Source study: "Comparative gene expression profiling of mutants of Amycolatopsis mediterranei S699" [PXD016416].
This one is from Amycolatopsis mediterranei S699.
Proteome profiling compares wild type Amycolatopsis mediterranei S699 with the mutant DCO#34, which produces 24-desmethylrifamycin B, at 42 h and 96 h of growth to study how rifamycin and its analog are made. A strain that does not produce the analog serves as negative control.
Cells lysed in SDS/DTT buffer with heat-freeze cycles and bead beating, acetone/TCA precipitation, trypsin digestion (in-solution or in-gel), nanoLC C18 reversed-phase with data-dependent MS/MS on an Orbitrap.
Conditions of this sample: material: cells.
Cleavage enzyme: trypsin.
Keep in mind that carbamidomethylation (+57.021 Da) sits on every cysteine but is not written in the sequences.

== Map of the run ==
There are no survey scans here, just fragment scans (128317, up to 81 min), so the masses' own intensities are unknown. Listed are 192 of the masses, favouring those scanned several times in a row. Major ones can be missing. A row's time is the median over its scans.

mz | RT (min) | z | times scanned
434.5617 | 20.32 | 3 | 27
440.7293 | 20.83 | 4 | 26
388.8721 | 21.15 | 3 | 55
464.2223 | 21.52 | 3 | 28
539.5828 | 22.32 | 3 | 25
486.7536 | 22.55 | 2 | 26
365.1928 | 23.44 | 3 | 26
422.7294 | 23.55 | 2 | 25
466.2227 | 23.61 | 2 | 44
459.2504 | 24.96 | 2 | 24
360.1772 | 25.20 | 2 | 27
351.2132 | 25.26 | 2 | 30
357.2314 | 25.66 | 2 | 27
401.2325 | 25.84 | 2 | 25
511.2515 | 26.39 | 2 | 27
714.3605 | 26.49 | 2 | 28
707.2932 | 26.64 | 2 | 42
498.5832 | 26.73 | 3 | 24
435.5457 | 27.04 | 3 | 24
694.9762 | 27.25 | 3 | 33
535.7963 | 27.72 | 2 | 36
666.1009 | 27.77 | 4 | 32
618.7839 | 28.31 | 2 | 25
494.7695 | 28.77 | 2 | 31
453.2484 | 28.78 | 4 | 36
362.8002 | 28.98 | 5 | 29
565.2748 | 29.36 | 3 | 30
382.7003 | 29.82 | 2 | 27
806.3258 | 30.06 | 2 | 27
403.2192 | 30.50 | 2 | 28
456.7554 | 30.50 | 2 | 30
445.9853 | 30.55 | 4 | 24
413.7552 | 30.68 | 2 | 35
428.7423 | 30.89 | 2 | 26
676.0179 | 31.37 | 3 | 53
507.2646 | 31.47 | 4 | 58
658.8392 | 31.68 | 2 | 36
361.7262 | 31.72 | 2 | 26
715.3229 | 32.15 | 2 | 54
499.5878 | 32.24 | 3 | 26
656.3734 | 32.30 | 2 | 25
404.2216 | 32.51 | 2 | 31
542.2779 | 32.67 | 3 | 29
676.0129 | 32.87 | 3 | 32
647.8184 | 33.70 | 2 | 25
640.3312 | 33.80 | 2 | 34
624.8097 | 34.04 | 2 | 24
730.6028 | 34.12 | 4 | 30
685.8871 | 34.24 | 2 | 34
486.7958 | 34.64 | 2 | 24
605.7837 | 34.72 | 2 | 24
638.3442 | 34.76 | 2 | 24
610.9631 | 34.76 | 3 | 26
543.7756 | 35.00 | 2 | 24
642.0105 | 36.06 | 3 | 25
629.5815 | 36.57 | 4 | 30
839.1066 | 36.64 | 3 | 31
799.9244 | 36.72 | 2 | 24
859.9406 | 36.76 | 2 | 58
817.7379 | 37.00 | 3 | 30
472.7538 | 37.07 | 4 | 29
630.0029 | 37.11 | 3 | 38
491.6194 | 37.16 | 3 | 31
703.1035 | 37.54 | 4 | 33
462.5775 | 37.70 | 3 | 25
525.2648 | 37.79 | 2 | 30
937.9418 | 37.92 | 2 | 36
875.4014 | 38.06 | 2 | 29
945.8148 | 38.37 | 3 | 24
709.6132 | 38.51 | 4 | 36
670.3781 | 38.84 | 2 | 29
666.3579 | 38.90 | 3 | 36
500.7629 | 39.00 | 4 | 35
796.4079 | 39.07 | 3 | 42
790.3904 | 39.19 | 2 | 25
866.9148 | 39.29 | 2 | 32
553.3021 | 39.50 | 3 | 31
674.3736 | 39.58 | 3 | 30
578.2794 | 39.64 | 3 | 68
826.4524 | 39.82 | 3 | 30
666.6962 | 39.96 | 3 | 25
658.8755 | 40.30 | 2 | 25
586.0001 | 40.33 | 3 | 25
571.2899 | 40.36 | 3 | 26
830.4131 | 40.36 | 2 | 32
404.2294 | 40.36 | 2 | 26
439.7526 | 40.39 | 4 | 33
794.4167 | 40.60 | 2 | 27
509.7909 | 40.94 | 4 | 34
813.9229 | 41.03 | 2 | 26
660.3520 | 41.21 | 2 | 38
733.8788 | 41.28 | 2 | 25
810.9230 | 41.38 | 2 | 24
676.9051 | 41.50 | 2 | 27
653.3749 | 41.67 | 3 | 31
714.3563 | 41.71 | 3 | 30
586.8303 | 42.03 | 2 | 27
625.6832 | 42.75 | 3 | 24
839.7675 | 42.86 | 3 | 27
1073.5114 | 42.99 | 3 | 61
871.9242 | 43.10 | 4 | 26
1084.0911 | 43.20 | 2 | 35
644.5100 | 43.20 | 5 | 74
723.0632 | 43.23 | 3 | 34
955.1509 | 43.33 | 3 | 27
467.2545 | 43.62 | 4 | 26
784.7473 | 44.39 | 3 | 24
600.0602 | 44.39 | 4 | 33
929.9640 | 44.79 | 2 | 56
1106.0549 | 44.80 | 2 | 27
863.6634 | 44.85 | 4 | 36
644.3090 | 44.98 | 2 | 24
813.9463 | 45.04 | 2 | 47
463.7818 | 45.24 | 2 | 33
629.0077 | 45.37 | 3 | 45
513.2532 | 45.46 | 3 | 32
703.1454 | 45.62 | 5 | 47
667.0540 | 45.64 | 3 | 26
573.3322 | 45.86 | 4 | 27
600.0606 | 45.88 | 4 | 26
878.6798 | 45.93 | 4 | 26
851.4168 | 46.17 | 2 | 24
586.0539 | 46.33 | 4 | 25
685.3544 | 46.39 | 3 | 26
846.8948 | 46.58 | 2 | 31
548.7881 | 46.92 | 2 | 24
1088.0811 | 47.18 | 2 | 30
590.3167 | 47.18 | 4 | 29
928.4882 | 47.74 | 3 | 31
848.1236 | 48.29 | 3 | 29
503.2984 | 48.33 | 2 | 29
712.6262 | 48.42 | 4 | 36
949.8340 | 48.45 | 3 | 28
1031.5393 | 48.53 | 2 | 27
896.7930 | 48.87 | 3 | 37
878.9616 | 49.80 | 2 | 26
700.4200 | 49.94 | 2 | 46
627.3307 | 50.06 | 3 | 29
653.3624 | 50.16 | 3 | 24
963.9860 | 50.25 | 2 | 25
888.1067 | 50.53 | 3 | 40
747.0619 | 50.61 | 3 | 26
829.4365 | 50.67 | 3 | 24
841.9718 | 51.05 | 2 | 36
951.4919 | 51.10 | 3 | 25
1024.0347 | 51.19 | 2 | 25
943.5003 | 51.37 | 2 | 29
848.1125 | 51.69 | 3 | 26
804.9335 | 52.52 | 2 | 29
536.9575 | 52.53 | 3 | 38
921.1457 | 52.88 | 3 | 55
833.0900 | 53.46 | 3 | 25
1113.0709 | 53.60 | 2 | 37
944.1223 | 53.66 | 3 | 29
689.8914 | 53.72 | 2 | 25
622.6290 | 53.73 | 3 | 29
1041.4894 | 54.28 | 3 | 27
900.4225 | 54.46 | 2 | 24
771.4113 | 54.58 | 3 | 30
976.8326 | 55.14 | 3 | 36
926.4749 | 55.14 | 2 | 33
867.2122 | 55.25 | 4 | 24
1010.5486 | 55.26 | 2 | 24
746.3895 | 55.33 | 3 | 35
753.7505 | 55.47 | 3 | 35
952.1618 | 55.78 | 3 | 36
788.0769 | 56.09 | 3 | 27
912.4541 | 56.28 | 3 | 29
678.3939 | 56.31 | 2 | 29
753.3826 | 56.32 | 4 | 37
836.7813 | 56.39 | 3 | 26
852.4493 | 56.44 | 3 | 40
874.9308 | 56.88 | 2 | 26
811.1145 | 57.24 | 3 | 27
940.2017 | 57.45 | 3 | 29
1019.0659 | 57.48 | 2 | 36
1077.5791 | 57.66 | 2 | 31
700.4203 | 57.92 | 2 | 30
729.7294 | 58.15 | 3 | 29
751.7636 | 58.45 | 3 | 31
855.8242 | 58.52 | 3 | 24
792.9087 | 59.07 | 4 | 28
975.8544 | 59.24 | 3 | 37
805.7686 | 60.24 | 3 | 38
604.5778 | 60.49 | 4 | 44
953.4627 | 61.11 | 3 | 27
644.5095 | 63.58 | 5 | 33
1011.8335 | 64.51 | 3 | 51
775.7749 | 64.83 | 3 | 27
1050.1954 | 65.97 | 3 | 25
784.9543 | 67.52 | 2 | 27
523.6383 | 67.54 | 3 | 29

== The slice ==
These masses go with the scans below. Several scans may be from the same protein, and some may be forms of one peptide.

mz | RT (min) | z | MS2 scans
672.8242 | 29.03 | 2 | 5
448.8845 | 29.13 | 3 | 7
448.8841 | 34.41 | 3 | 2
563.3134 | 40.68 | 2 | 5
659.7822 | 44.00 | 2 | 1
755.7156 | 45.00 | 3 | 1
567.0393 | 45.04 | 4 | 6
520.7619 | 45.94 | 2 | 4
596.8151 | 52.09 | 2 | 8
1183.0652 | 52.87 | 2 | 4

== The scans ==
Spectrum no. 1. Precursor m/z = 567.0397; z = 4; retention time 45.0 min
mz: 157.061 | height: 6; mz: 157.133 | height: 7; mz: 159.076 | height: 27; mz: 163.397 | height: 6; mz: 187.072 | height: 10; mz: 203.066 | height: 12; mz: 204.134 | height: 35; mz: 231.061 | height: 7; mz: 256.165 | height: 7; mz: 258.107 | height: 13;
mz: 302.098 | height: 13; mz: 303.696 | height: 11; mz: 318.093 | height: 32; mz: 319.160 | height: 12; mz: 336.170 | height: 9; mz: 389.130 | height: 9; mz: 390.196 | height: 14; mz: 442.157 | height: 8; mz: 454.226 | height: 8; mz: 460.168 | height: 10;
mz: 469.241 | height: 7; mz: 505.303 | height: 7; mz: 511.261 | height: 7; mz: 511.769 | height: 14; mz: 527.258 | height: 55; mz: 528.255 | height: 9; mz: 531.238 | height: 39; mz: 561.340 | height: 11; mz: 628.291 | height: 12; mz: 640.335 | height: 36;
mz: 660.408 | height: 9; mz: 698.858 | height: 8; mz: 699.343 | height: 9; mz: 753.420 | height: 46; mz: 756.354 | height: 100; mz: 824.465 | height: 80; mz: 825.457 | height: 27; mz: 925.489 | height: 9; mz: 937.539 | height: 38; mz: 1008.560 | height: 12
Best match: SAEKDPAGLSDDAALALLHADGK
Posterior probability: 0.99
Peak annotations: [(756.35, "b8"), (824.47, "y8"), (527.26, "y5"), (753.42, "y7"), (531.24, "b5"), (937.54, "y9"), (640.34, "y6"), (204.13, "y2"), (318.09, "internal-SDD"), (159.08, "b2"), (390.20, "y4"), (258.11, "internal-DAA"), (302.10, "internal-DDA"), (628.29, "b6"), (203.07, "internal-SD"), (319.16, "y3"), (187.07, "internal-DA"), (699.34, "b7"), (389.13, "internal-SDDA"), (698.86, "y14^2"), (231.06, "internal-DD"), (256.17, "internal-AAL")]

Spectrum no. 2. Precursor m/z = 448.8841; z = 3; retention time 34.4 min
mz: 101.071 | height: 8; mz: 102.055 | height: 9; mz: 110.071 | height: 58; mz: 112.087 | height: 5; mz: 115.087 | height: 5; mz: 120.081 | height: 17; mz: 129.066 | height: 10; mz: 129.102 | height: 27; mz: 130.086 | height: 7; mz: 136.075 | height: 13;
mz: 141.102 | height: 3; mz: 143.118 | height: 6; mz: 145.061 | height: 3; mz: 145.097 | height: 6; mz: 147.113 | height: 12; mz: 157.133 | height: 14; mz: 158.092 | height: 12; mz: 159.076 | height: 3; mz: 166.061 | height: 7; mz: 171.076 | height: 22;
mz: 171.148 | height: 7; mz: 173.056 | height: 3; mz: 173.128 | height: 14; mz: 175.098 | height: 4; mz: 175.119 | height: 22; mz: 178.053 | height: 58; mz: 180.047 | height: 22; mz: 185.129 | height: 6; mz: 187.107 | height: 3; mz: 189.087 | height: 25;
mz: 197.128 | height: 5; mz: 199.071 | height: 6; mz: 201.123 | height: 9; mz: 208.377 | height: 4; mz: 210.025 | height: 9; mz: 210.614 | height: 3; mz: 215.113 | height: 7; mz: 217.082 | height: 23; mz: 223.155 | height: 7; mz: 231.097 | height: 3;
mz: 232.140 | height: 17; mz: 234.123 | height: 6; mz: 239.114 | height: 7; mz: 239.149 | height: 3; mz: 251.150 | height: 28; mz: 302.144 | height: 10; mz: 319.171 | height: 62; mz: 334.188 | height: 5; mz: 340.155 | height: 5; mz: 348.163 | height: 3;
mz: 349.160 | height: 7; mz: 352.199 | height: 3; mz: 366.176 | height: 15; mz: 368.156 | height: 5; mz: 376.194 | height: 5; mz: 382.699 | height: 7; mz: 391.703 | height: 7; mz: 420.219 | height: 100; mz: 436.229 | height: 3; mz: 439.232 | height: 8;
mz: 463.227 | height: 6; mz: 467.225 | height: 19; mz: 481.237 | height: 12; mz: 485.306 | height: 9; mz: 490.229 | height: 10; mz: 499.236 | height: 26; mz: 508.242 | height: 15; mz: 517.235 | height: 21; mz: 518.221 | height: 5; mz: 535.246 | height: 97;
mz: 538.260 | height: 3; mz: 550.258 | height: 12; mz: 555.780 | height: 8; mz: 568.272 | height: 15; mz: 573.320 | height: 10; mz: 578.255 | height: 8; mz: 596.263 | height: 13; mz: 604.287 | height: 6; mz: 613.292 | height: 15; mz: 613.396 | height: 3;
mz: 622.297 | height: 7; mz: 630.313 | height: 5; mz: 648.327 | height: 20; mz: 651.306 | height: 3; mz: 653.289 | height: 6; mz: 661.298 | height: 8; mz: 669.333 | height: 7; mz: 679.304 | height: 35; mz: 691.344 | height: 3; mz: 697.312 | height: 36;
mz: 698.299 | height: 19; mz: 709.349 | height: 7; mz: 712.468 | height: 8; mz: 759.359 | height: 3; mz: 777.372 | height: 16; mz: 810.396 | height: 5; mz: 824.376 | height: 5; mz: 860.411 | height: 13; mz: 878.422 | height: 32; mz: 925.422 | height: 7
Best match: TDLHTEIDTSGR
Posterior probability: 0.99
Peak annotations: [(420.22, "y4"), (535.25, "y5"), (319.17, "y3"), (110.07, "imm. H"), (697.31, "b6"), (679.30, "b6-18"), (878.42, "y8"), (251.15, "internal-LH"), (499.24, "y9-18^2"), (189.09, "a2"), (217.08, "b2"), (175.12, "y1"), (517.24, "y5-18"), (648.33, "y6"), (467.23, "b4"), (232.14, "y2"), (777.37, "y7"), (508.24, "y9^2"), (568.27, "b5"), (366.18, "internal-DLH"), (613.29, "y11-18^2"), (860.41, "y8-18"), (550.26, "b5-18"), (158.09, "y1-17"), (481.24, "internal-LHTE"), (302.14, "y3-17"), (102.06, "imm. E"), (439.23, "a4"), (555.78, "y10-18^2"), (215.11, "y2-17"), (223.16, "internal-LH-28"), (622.30, "y11^2"), (239.11, "internal-HT"), (925.42, "b8"), (349.16, "b6^2"), (199.07, "b2-18"), (112.09, "imm. R-17"), (810.40, "b7"), (630.31, "y6-18"), (340.16, "b6-18^2"), (368.16, "internal-HTE"), (518.22, "y5-17"), (334.19, "internal-LHT-18"), (210.61, "y4^2"), (231.10, "internal-TE"), (759.36, "y7-18"), (352.20, "internal-LHT"), (145.06, "internal-SG")]

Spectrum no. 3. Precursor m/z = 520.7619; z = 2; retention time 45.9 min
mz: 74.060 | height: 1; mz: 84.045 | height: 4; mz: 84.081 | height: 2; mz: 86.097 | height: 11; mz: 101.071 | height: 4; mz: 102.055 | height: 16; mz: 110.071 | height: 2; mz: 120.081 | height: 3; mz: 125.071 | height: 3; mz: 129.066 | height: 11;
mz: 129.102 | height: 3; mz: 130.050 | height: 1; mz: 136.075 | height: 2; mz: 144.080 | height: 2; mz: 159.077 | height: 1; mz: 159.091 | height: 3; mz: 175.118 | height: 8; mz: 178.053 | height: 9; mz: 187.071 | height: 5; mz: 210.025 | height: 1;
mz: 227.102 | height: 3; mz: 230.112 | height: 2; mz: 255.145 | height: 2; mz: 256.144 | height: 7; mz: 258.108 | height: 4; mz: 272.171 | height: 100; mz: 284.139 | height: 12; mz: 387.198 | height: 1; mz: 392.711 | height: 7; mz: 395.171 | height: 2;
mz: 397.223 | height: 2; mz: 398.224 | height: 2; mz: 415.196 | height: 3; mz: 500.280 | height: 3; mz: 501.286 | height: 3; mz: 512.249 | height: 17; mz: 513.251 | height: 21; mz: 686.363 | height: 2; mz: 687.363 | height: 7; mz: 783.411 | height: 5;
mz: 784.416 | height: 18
Best match: AGEPWLDPR
Posterior probability: 0.99
Peak annotations: [(272.17, "y2"), (512.25, "precursor-17^2"), (102.06, "imm. E"), (284.14, "internal-PW"), (129.07, "b2"), (86.10, "imm. L/I"), (175.12, "y1"), (256.14, "internal-PW-28"), (187.07, "internal-GE"), (783.41, "y6"), (101.07, "a2"), (84.05, "imm. E-18"), (258.11, "b3"), (159.09, "imm. W"), (227.10, "internal-EP"), (415.20, "internal-WLD"), (500.28, "y4"), (686.36, "y5"), (230.11, "a3"), (255.15, "y2-17"), (397.22, "internal-PWL"), (387.20, "y3"), (159.08, "internal-GE-28")]

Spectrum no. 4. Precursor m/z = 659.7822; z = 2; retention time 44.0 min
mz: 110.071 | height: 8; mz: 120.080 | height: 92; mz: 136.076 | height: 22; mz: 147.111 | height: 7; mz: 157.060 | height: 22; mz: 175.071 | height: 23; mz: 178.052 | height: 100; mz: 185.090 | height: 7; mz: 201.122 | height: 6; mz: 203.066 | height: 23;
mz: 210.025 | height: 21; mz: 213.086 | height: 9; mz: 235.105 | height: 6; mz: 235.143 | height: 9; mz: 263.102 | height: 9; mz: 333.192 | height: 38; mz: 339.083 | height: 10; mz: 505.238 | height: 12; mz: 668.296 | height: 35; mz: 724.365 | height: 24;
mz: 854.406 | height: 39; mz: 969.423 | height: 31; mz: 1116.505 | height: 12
Best match: SDFDSVYGDWK
Posterior probability: 0.99
Peak annotations: [(120.08, "imm. F"), (854.41, "y7"), (333.19, "y2"), (668.30, "y5"), (969.42, "y8"), (175.07, "a2"), (203.07, "b2"), (136.08, "imm. Y"), (505.24, "y4"), (1116.51, "y9"), (263.10, "internal-DF"), (147.11, "y1"), (235.11, "internal-DF-28")]

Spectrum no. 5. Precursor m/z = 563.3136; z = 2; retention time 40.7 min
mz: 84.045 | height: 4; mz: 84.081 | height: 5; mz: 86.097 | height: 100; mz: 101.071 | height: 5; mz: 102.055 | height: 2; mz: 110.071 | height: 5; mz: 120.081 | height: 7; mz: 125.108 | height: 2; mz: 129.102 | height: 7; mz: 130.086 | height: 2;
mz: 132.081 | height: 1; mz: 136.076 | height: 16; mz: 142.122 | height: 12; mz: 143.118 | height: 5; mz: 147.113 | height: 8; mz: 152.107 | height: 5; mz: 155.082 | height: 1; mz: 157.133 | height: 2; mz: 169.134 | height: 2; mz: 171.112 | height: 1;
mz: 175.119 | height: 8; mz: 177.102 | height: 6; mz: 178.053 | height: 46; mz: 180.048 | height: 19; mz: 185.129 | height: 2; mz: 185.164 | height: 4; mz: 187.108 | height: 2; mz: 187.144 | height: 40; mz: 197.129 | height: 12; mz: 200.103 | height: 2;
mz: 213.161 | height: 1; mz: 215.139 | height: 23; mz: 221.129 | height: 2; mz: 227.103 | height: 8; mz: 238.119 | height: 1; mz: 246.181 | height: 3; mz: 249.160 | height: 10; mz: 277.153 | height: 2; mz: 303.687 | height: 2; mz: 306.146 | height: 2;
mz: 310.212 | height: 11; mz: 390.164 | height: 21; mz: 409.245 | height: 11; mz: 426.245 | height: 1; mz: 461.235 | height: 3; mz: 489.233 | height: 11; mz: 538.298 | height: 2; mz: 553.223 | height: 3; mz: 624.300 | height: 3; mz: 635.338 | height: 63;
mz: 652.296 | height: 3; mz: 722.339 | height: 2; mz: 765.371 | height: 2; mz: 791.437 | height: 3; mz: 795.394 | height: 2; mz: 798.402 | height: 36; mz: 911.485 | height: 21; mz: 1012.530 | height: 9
Best match: LTIYPEYVK
Posterior probability: 0.99
Peak annotations: [(86.10, "imm. L/I"), (635.34, "y5"), (187.14, "a2"), (798.40, "y6"), (215.14, "b2"), (911.49, "y7"), (390.16, "internal-YPE"), (136.08, "imm. Y"), (197.13, "b2-18"), (409.25, "y3"), (310.21, "b3-18"), (489.23, "internal-PEYV"), (249.16, "internal-IY-28"), (1012.53, "y8"), (227.10, "internal-PE"), (147.11, "y1"), (129.10, "y1-18"), (84.08, "imm. K-17"), (84.05, "imm. E-18"), (246.18, "y2"), (277.15, "internal-IY"), (130.09, "y1-17"), (102.06, "imm. E")]

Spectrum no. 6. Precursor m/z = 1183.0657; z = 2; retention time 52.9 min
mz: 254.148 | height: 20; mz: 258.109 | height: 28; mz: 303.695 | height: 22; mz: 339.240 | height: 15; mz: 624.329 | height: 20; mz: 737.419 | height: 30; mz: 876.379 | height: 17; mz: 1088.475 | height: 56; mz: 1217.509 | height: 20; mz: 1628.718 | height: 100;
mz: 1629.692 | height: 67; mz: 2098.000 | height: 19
Best match: EGALPVGLPWQEPDGGWQESGR
Posterior probability: 0.90
Peak annotations: [(1628.72, "y14"), (1088.48, "y10"), (737.42, "b8"), (258.11, "b3"), (1217.51, "y11"), (624.33, "b7"), (254.15, "internal-PVG"), (876.38, "y8")]

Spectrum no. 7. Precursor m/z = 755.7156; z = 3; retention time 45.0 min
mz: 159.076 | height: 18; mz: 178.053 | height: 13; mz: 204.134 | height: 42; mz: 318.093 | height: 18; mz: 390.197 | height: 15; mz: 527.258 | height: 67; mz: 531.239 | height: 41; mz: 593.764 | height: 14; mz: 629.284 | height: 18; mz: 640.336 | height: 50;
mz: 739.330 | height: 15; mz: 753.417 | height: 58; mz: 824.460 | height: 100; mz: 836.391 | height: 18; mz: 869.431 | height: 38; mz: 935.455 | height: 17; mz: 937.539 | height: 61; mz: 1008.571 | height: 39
The same neutral mass as scan 1, in a different charge state and at about the same time. The peaks in common include that scan's b5, y2, y4, y5, y6, y7, y8 and y9.
Best match: SAEKDPAGLSDDAALALLHADGK
Posterior probability: 0.99
Peak annotations: [(824.46, "y8"), (527.26, "y5"), (937.54, "y9"), (753.42, "y7"), (640.34, "y6"), (204.13, "y2"), (531.24, "b5"), (1008.57, "y10"), (869.43, "b9"), (318.09, "internal-SDD"), (159.08, "b2"), (629.28, "b13^2"), (739.33, "b8-17"), (390.20, "y4"), (593.76, "b12^2")]

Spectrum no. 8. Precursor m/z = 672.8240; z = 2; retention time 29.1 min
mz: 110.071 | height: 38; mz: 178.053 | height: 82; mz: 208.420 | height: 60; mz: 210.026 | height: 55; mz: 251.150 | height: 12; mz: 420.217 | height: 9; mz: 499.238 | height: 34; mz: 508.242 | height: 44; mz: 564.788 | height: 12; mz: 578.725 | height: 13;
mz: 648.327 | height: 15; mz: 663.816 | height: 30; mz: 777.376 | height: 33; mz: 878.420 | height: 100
Same neutral mass as scan 2, at another charge, but 5 min earlier. The peaks in common include scan 2's y4, y6, y7, y8 and y9^2.
Best match: TDLHTEIDTSGR
Posterior probability: 0.99
Peak annotations: [(878.42, "y8"), (508.24, "y9^2"), (110.07, "imm. H"), (499.24, "y9-18^2"), (777.38, "y7"), (663.82, "precursor-18^2"), (648.33, "y6"), (564.79, "y10^2"), (251.15, "internal-LH"), (420.22, "y4")]

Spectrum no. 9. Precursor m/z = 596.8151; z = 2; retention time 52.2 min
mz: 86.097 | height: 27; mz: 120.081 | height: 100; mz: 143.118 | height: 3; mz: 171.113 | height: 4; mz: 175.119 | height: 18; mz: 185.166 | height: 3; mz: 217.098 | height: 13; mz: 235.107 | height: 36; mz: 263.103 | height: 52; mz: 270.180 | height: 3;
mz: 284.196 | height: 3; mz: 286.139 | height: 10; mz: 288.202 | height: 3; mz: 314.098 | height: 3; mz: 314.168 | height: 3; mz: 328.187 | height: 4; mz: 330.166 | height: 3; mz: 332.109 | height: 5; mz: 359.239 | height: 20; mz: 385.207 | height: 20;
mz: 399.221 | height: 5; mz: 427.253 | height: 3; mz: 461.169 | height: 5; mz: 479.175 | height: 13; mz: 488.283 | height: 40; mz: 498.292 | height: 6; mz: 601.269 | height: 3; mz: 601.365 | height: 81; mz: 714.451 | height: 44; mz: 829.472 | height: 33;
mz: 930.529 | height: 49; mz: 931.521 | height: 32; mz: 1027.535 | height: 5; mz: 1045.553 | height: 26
Best match: FDTDILEALR
Posterior probability: 0.99
Peak annotations: [(120.08, "imm. F"), (601.37, "y5"), (263.10, "b2"), (930.53, "y8"), (714.45, "y6"), (488.28, "y4"), (235.11, "a2"), (829.47, "y7"), (86.10, "imm. L/I"), (1045.55, "y9"), (359.24, "y3"), (175.12, "y1"), (479.18, "b4"), (1027.54, "y9-18"), (461.17, "b4-18"), (332.11, "internal-DTD"), (427.25, "internal-ILEA"), (314.10, "internal-DTD-18"), (330.17, "internal-TDI"), (314.17, "internal-LEA"), (288.20, "y2")]

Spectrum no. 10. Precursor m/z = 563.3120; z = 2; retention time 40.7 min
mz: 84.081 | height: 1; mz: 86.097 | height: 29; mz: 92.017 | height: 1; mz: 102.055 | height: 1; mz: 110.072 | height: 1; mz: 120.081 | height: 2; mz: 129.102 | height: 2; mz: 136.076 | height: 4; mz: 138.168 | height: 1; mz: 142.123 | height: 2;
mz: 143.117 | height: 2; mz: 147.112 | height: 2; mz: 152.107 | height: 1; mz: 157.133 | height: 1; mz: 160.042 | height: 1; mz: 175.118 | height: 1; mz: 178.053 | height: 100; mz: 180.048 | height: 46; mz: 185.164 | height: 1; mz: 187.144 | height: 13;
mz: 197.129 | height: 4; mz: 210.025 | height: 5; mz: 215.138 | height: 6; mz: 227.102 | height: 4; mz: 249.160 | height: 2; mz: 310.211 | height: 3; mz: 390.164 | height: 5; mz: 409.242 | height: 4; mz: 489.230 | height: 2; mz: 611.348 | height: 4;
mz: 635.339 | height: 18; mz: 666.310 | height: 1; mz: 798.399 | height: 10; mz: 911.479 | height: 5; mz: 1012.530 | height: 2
Same precursor as scan 5 and at about the same time. The peaks in common include scan 5's b2, y1, y3, y5, y6, y7 and y8.
Best match: LTIYPEYVK
Posterior probability: 0.99
Peak annotations: [(86.10, "imm. L/I"), (635.34, "y5"), (187.14, "a2"), (798.40, "y6"), (215.14, "b2"), (390.16, "internal-YPE"), (911.48, "y7"), (197.13, "b2-18"), (409.24, "y3"), (136.08, "imm. Y"), (310.21, "b3-18"), (1012.53, "y8"), (147.11, "y1"), (129.10, "y1-18"), (489.23, "internal-PEYV"), (84.08, "imm. K-17"), (102.06, "imm. E")]

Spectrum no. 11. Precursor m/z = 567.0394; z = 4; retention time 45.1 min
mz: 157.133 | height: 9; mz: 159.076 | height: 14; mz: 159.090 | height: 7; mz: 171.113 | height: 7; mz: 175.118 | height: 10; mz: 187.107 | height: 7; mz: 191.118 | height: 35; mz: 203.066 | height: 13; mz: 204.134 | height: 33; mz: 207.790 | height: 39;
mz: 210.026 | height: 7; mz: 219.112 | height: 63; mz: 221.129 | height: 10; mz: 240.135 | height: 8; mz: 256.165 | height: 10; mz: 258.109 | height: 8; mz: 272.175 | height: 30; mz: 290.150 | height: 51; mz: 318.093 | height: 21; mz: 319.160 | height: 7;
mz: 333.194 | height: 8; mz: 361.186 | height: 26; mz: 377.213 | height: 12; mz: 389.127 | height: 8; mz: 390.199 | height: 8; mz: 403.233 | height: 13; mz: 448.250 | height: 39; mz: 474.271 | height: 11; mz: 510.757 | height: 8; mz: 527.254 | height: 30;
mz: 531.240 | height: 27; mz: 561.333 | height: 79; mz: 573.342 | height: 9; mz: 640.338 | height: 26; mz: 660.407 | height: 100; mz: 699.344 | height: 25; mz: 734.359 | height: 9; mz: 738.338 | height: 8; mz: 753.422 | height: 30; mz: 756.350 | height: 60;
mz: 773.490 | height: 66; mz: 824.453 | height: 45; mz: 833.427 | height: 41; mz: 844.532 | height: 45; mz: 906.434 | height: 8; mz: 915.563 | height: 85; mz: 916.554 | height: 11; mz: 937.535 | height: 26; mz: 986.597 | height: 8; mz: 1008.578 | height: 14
The same precursor as scan 1 and at about the same time. Shared peaks include scan 1's y2, y3, y4, y5, y6, y7, y8 and y9.
Best match: SAEKDPAGLSDDAALALLHADGK
Posterior probability: 0.99
Peak annotations: [(756.35, "b8"), (824.45, "y8"), (204.13, "y2"), (527.25, "y5"), (753.42, "y7"), (531.24, "b5"), (937.54, "y9"), (640.34, "y6"), (318.09, "internal-SDD"), (1008.58, "y10"), (159.08, "b2"), (377.21, "y7^2"), (256.17, "internal-AAL"), (390.20, "y4"), (389.13, "internal-SDDA"), (738.34, "b8-18"), (258.11, "internal-DAA"), (187.11, "y2-17"), (319.16, "y3")]
Likely co-fragmented peptide: FAAALVLATTR, charge 2, m/z 567.34; its peaks: y1 175.12, b2 219.11, b3 290.15, b4 361.19, y4 448.25, b5 474.27, y5 561.33, y7 773.49, y9 915.56, y10 986.60

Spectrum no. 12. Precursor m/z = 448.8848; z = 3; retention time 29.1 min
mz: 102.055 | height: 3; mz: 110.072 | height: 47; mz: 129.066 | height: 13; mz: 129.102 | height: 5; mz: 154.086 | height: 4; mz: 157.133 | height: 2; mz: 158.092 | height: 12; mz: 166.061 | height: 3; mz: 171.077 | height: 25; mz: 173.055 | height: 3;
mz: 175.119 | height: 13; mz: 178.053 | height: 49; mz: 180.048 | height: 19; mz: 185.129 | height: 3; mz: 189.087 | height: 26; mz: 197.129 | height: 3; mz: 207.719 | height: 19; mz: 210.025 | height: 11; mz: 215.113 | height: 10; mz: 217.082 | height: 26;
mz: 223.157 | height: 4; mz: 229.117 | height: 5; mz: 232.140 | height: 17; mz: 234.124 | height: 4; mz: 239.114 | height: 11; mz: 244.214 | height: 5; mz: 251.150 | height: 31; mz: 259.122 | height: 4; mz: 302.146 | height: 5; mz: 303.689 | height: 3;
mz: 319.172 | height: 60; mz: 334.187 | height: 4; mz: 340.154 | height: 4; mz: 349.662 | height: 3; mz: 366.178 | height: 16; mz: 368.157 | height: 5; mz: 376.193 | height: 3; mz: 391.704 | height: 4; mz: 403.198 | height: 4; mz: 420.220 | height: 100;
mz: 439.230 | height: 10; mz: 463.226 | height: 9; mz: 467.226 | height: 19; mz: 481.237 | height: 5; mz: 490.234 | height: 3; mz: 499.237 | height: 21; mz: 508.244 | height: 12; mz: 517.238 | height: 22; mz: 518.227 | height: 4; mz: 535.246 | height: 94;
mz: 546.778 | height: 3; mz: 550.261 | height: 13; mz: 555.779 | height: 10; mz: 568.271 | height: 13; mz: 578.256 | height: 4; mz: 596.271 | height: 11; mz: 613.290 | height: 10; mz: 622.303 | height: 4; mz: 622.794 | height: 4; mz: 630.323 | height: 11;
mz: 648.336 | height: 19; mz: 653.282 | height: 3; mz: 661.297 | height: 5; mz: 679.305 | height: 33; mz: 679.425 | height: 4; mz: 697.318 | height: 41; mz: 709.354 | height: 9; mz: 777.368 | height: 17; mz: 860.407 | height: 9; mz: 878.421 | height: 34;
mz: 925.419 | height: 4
Same neutral mass as scan 8, at another charge and at about the same time. Shared peaks include scan 8's y4, y6, y7, y8 and y9^2.
Best match: TDLHTEIDTSGR
Posterior probability: 0.99
Peak annotations: [(420.22, "y4"), (535.25, "y5"), (319.17, "y3"), (110.07, "imm. H"), (697.32, "b6"), (878.42, "y8"), (679.31, "b6-18"), (251.15, "internal-LH"), (217.08, "b2"), (189.09, "a2"), (517.24, "y5-18"), (499.24, "y9-18^2"), (467.23, "b4"), (648.34, "y6"), (777.37, "y7"), (232.14, "y2"), (366.18, "internal-DLH"), (550.26, "b5-18"), (568.27, "b5"), (175.12, "y1"), (508.24, "y9^2"), (158.09, "y1-17"), (239.11, "internal-HT"), (630.32, "y6-18"), (555.78, "y10-18^2"), (215.11, "y2-17"), (439.23, "a4"), (613.29, "y11-18^2"), (860.41, "y8-18"), (481.24, "internal-LHTE"), (229.12, "internal-DL"), (302.15, "y3-17"), (368.16, "internal-HTE"), (223.16, "internal-LH-28"), (518.23, "y5-17"), (259.12, "y5-18^2"), (925.42, "b8"), (403.20, "y4-17"), (340.15, "b6-18^2"), (622.30, "y11^2"), (102.06, "imm. E")]

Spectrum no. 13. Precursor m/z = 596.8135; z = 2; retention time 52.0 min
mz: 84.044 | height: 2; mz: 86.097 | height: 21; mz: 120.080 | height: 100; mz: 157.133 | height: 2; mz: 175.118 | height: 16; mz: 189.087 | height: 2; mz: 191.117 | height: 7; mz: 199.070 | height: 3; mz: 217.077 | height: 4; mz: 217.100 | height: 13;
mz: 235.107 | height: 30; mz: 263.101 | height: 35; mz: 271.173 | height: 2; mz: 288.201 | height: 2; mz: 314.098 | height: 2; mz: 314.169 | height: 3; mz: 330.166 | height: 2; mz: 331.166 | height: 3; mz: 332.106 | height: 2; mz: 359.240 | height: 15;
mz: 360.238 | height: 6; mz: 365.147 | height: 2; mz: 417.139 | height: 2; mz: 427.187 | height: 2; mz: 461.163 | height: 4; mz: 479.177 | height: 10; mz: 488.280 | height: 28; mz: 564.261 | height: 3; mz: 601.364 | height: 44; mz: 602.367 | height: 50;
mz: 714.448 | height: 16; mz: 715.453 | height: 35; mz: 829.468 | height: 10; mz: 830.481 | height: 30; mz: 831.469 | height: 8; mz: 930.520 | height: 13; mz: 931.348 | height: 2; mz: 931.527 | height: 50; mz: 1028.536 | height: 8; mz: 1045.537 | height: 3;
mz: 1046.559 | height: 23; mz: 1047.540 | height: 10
The same precursor as scan 9 and at about the same time. The peaks in common include scan 9's y2, y3, y4, y5, y6, y7, y8 and y9.
Best match: FDTDILEALR
Posterior probability: 0.99
Peak annotations: [(120.08, "imm. F"), (601.36, "y5"), (263.10, "b2"), (235.11, "a2"), (488.28, "y4"), (86.10, "imm. L/I"), (175.12, "y1"), (714.45, "y6"), (359.24, "y3"), (930.52, "y8"), (479.18, "b4"), (829.47, "y7"), (461.16, "b4-18"), (314.17, "internal-LEA"), (1045.54, "y9"), (288.20, "y2"), (330.17, "internal-TDI"), (84.04, "imm. E-18"), (332.11, "internal-DTD"), (314.10, "internal-DTD-18"), (271.17, "y2-17")]

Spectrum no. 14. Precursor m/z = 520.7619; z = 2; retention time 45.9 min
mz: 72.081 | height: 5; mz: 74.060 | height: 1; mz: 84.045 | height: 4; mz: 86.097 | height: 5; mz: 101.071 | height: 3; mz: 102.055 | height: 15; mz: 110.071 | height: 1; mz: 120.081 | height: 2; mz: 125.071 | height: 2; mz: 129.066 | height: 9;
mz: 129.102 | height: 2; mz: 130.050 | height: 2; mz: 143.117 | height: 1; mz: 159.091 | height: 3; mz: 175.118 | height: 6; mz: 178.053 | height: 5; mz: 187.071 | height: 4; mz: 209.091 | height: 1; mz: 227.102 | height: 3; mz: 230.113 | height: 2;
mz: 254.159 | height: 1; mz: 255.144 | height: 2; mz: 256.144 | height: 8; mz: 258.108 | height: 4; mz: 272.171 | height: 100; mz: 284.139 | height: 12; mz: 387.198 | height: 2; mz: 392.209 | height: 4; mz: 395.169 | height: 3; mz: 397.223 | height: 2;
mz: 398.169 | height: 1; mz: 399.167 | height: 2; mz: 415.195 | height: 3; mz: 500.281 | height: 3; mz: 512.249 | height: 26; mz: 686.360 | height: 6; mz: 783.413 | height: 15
The same precursor as scan 3 and at about the same time. The peaks in common include that scan's b2, b3, y1, y2, y3, y4, y5 and y6.
Best match: AGEPWLDPR
Posterior probability: 0.99
Peak annotations: [(272.17, "y2"), (512.25, "precursor-17^2"), (102.06, "imm. E"), (783.41, "y6"), (284.14, "internal-PW"), (129.07, "b2"), (256.14, "internal-PW-28"), (686.36, "y5"), (175.12, "y1"), (86.10, "imm. L/I"), (392.21, "y6^2"), (187.07, "internal-GE"), (258.11, "b3"), (84.05, "imm. E-18"), (500.28, "y4"), (101.07, "a2"), (227.10, "internal-EP"), (159.09, "imm. W"), (415.20, "internal-WLD"), (397.22, "internal-PWL"), (255.14, "y2-17"), (230.11, "a3"), (387.20, "y3"), (209.09, "internal-EP-18"), (254.16, "y2-18")]

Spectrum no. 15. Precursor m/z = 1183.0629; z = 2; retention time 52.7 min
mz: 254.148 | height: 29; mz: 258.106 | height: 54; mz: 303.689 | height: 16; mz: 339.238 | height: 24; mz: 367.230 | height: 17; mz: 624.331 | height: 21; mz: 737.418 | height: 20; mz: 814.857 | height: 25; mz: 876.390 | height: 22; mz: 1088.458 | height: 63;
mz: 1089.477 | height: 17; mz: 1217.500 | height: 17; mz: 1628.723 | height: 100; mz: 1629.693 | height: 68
Same precursor as scan 6 and at about the same time. Shared peaks include scan 6's b3, b7, b8, y8, y10, y11 and y14.
Best match: EGALPVGLPWQEPDGGWQESGR
Posterior probability: 0.90
Peak annotations: [(1628.72, "y14"), (1088.46, "y10"), (258.11, "b3"), (254.15, "internal-PVG"), (814.86, "y14^2"), (876.39, "y8"), (624.33, "b7"), (737.42, "b8"), (367.23, "internal-LPVG"), (1217.50, "y11")]

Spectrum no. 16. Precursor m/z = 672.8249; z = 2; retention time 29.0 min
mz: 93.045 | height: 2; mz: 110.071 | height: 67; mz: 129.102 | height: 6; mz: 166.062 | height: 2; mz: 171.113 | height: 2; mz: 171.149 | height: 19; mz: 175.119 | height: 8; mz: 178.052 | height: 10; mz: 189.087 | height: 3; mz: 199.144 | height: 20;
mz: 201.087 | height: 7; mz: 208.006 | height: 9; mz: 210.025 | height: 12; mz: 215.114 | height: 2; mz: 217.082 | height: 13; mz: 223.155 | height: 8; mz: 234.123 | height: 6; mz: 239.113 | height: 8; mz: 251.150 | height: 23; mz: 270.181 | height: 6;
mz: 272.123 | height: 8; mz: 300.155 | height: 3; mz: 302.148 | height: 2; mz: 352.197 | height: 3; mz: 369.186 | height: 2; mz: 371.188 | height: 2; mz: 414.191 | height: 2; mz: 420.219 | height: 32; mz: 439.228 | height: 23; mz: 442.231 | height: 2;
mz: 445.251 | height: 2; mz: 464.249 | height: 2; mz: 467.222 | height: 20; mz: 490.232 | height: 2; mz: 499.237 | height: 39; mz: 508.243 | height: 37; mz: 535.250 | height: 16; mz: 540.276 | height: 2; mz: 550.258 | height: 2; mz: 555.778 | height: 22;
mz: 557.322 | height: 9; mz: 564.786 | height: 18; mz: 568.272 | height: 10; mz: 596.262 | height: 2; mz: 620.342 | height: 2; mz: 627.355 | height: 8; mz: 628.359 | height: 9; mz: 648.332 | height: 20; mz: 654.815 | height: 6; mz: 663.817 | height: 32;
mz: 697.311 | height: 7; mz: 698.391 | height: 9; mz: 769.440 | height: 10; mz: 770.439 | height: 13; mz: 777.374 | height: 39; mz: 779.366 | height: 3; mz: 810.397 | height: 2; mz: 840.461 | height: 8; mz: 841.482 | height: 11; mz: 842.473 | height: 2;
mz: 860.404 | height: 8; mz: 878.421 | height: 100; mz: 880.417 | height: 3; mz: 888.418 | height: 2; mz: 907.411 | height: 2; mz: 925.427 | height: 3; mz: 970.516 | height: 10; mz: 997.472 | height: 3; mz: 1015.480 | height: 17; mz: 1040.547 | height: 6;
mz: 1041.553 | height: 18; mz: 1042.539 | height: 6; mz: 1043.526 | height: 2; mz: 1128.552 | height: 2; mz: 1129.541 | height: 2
The same precursor as scan 8 and at about the same time. The peaks in common include scan 8's y4, y6, y7, y8, y9^2 and y10^2.
Best match: TDLHTEIDTSGR
Posterior probability: 0.99
Peak annotations: [(878.42, "y8"), (110.07, "imm. H"), (499.24, "y9-18^2"), (777.37, "y7"), (508.24, "y9^2"), (663.82, "precursor-18^2"), (420.22, "y4"), (251.15, "internal-LH"), (439.23, "a4"), (555.78, "y10-18^2"), (467.22, "b4"), (648.33, "y6"), (564.79, "y10^2"), (1015.48, "y9"), (535.25, "y5"), (217.08, "b2"), (568.27, "b5"), (239.11, "internal-HT"), (223.16, "internal-LH-28"), (175.12, "y1"), (860.40, "y8-18"), (697.31, "b6"), (997.47, "y9-18"), (189.09, "a2"), (925.43, "b8"), (352.20, "internal-LHT"), (1128.55, "y10"), (302.15, "y3-17"), (907.41, "b8-18"), (810.40, "b7"), (550.26, "b5-18"), (540.28, "a5"), (215.11, "y2-17")]

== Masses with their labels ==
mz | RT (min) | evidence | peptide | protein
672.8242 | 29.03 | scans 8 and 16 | TDLHTEIDTSGR | fbiC
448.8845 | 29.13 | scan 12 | TDLHTEIDTSGR | fbiC
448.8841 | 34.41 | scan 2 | TDLHTEIDTSGR | fbiC
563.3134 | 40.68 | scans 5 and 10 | LTIYPEYVK | fbiC
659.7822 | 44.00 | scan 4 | SDFDSVYGDWK | fbiC
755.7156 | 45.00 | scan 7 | SAEKDPAGLSDDAALALLHADGK | fbiC
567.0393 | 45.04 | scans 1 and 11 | SAEKDPAGLSDDAALALLHADGK | fbiC
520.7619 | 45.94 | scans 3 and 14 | AGEPWLDPR | fbiC
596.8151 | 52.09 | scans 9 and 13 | FDTDILEALR | fbiC
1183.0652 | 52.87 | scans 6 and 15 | EGALPVGLPWQEPDGGWQESGR | fbiC

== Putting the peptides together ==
- Scans 1, 2, 3, 4, 5, 6, 7, 8, 9, 10, 11, 12, 13, 14, 15 and 16: 7 peptides of FO synthase (fbiC, A0A9R0P3F5). These scans cover residues 371-388, 406-439, 445-455 and 468-500 of its 865 residues.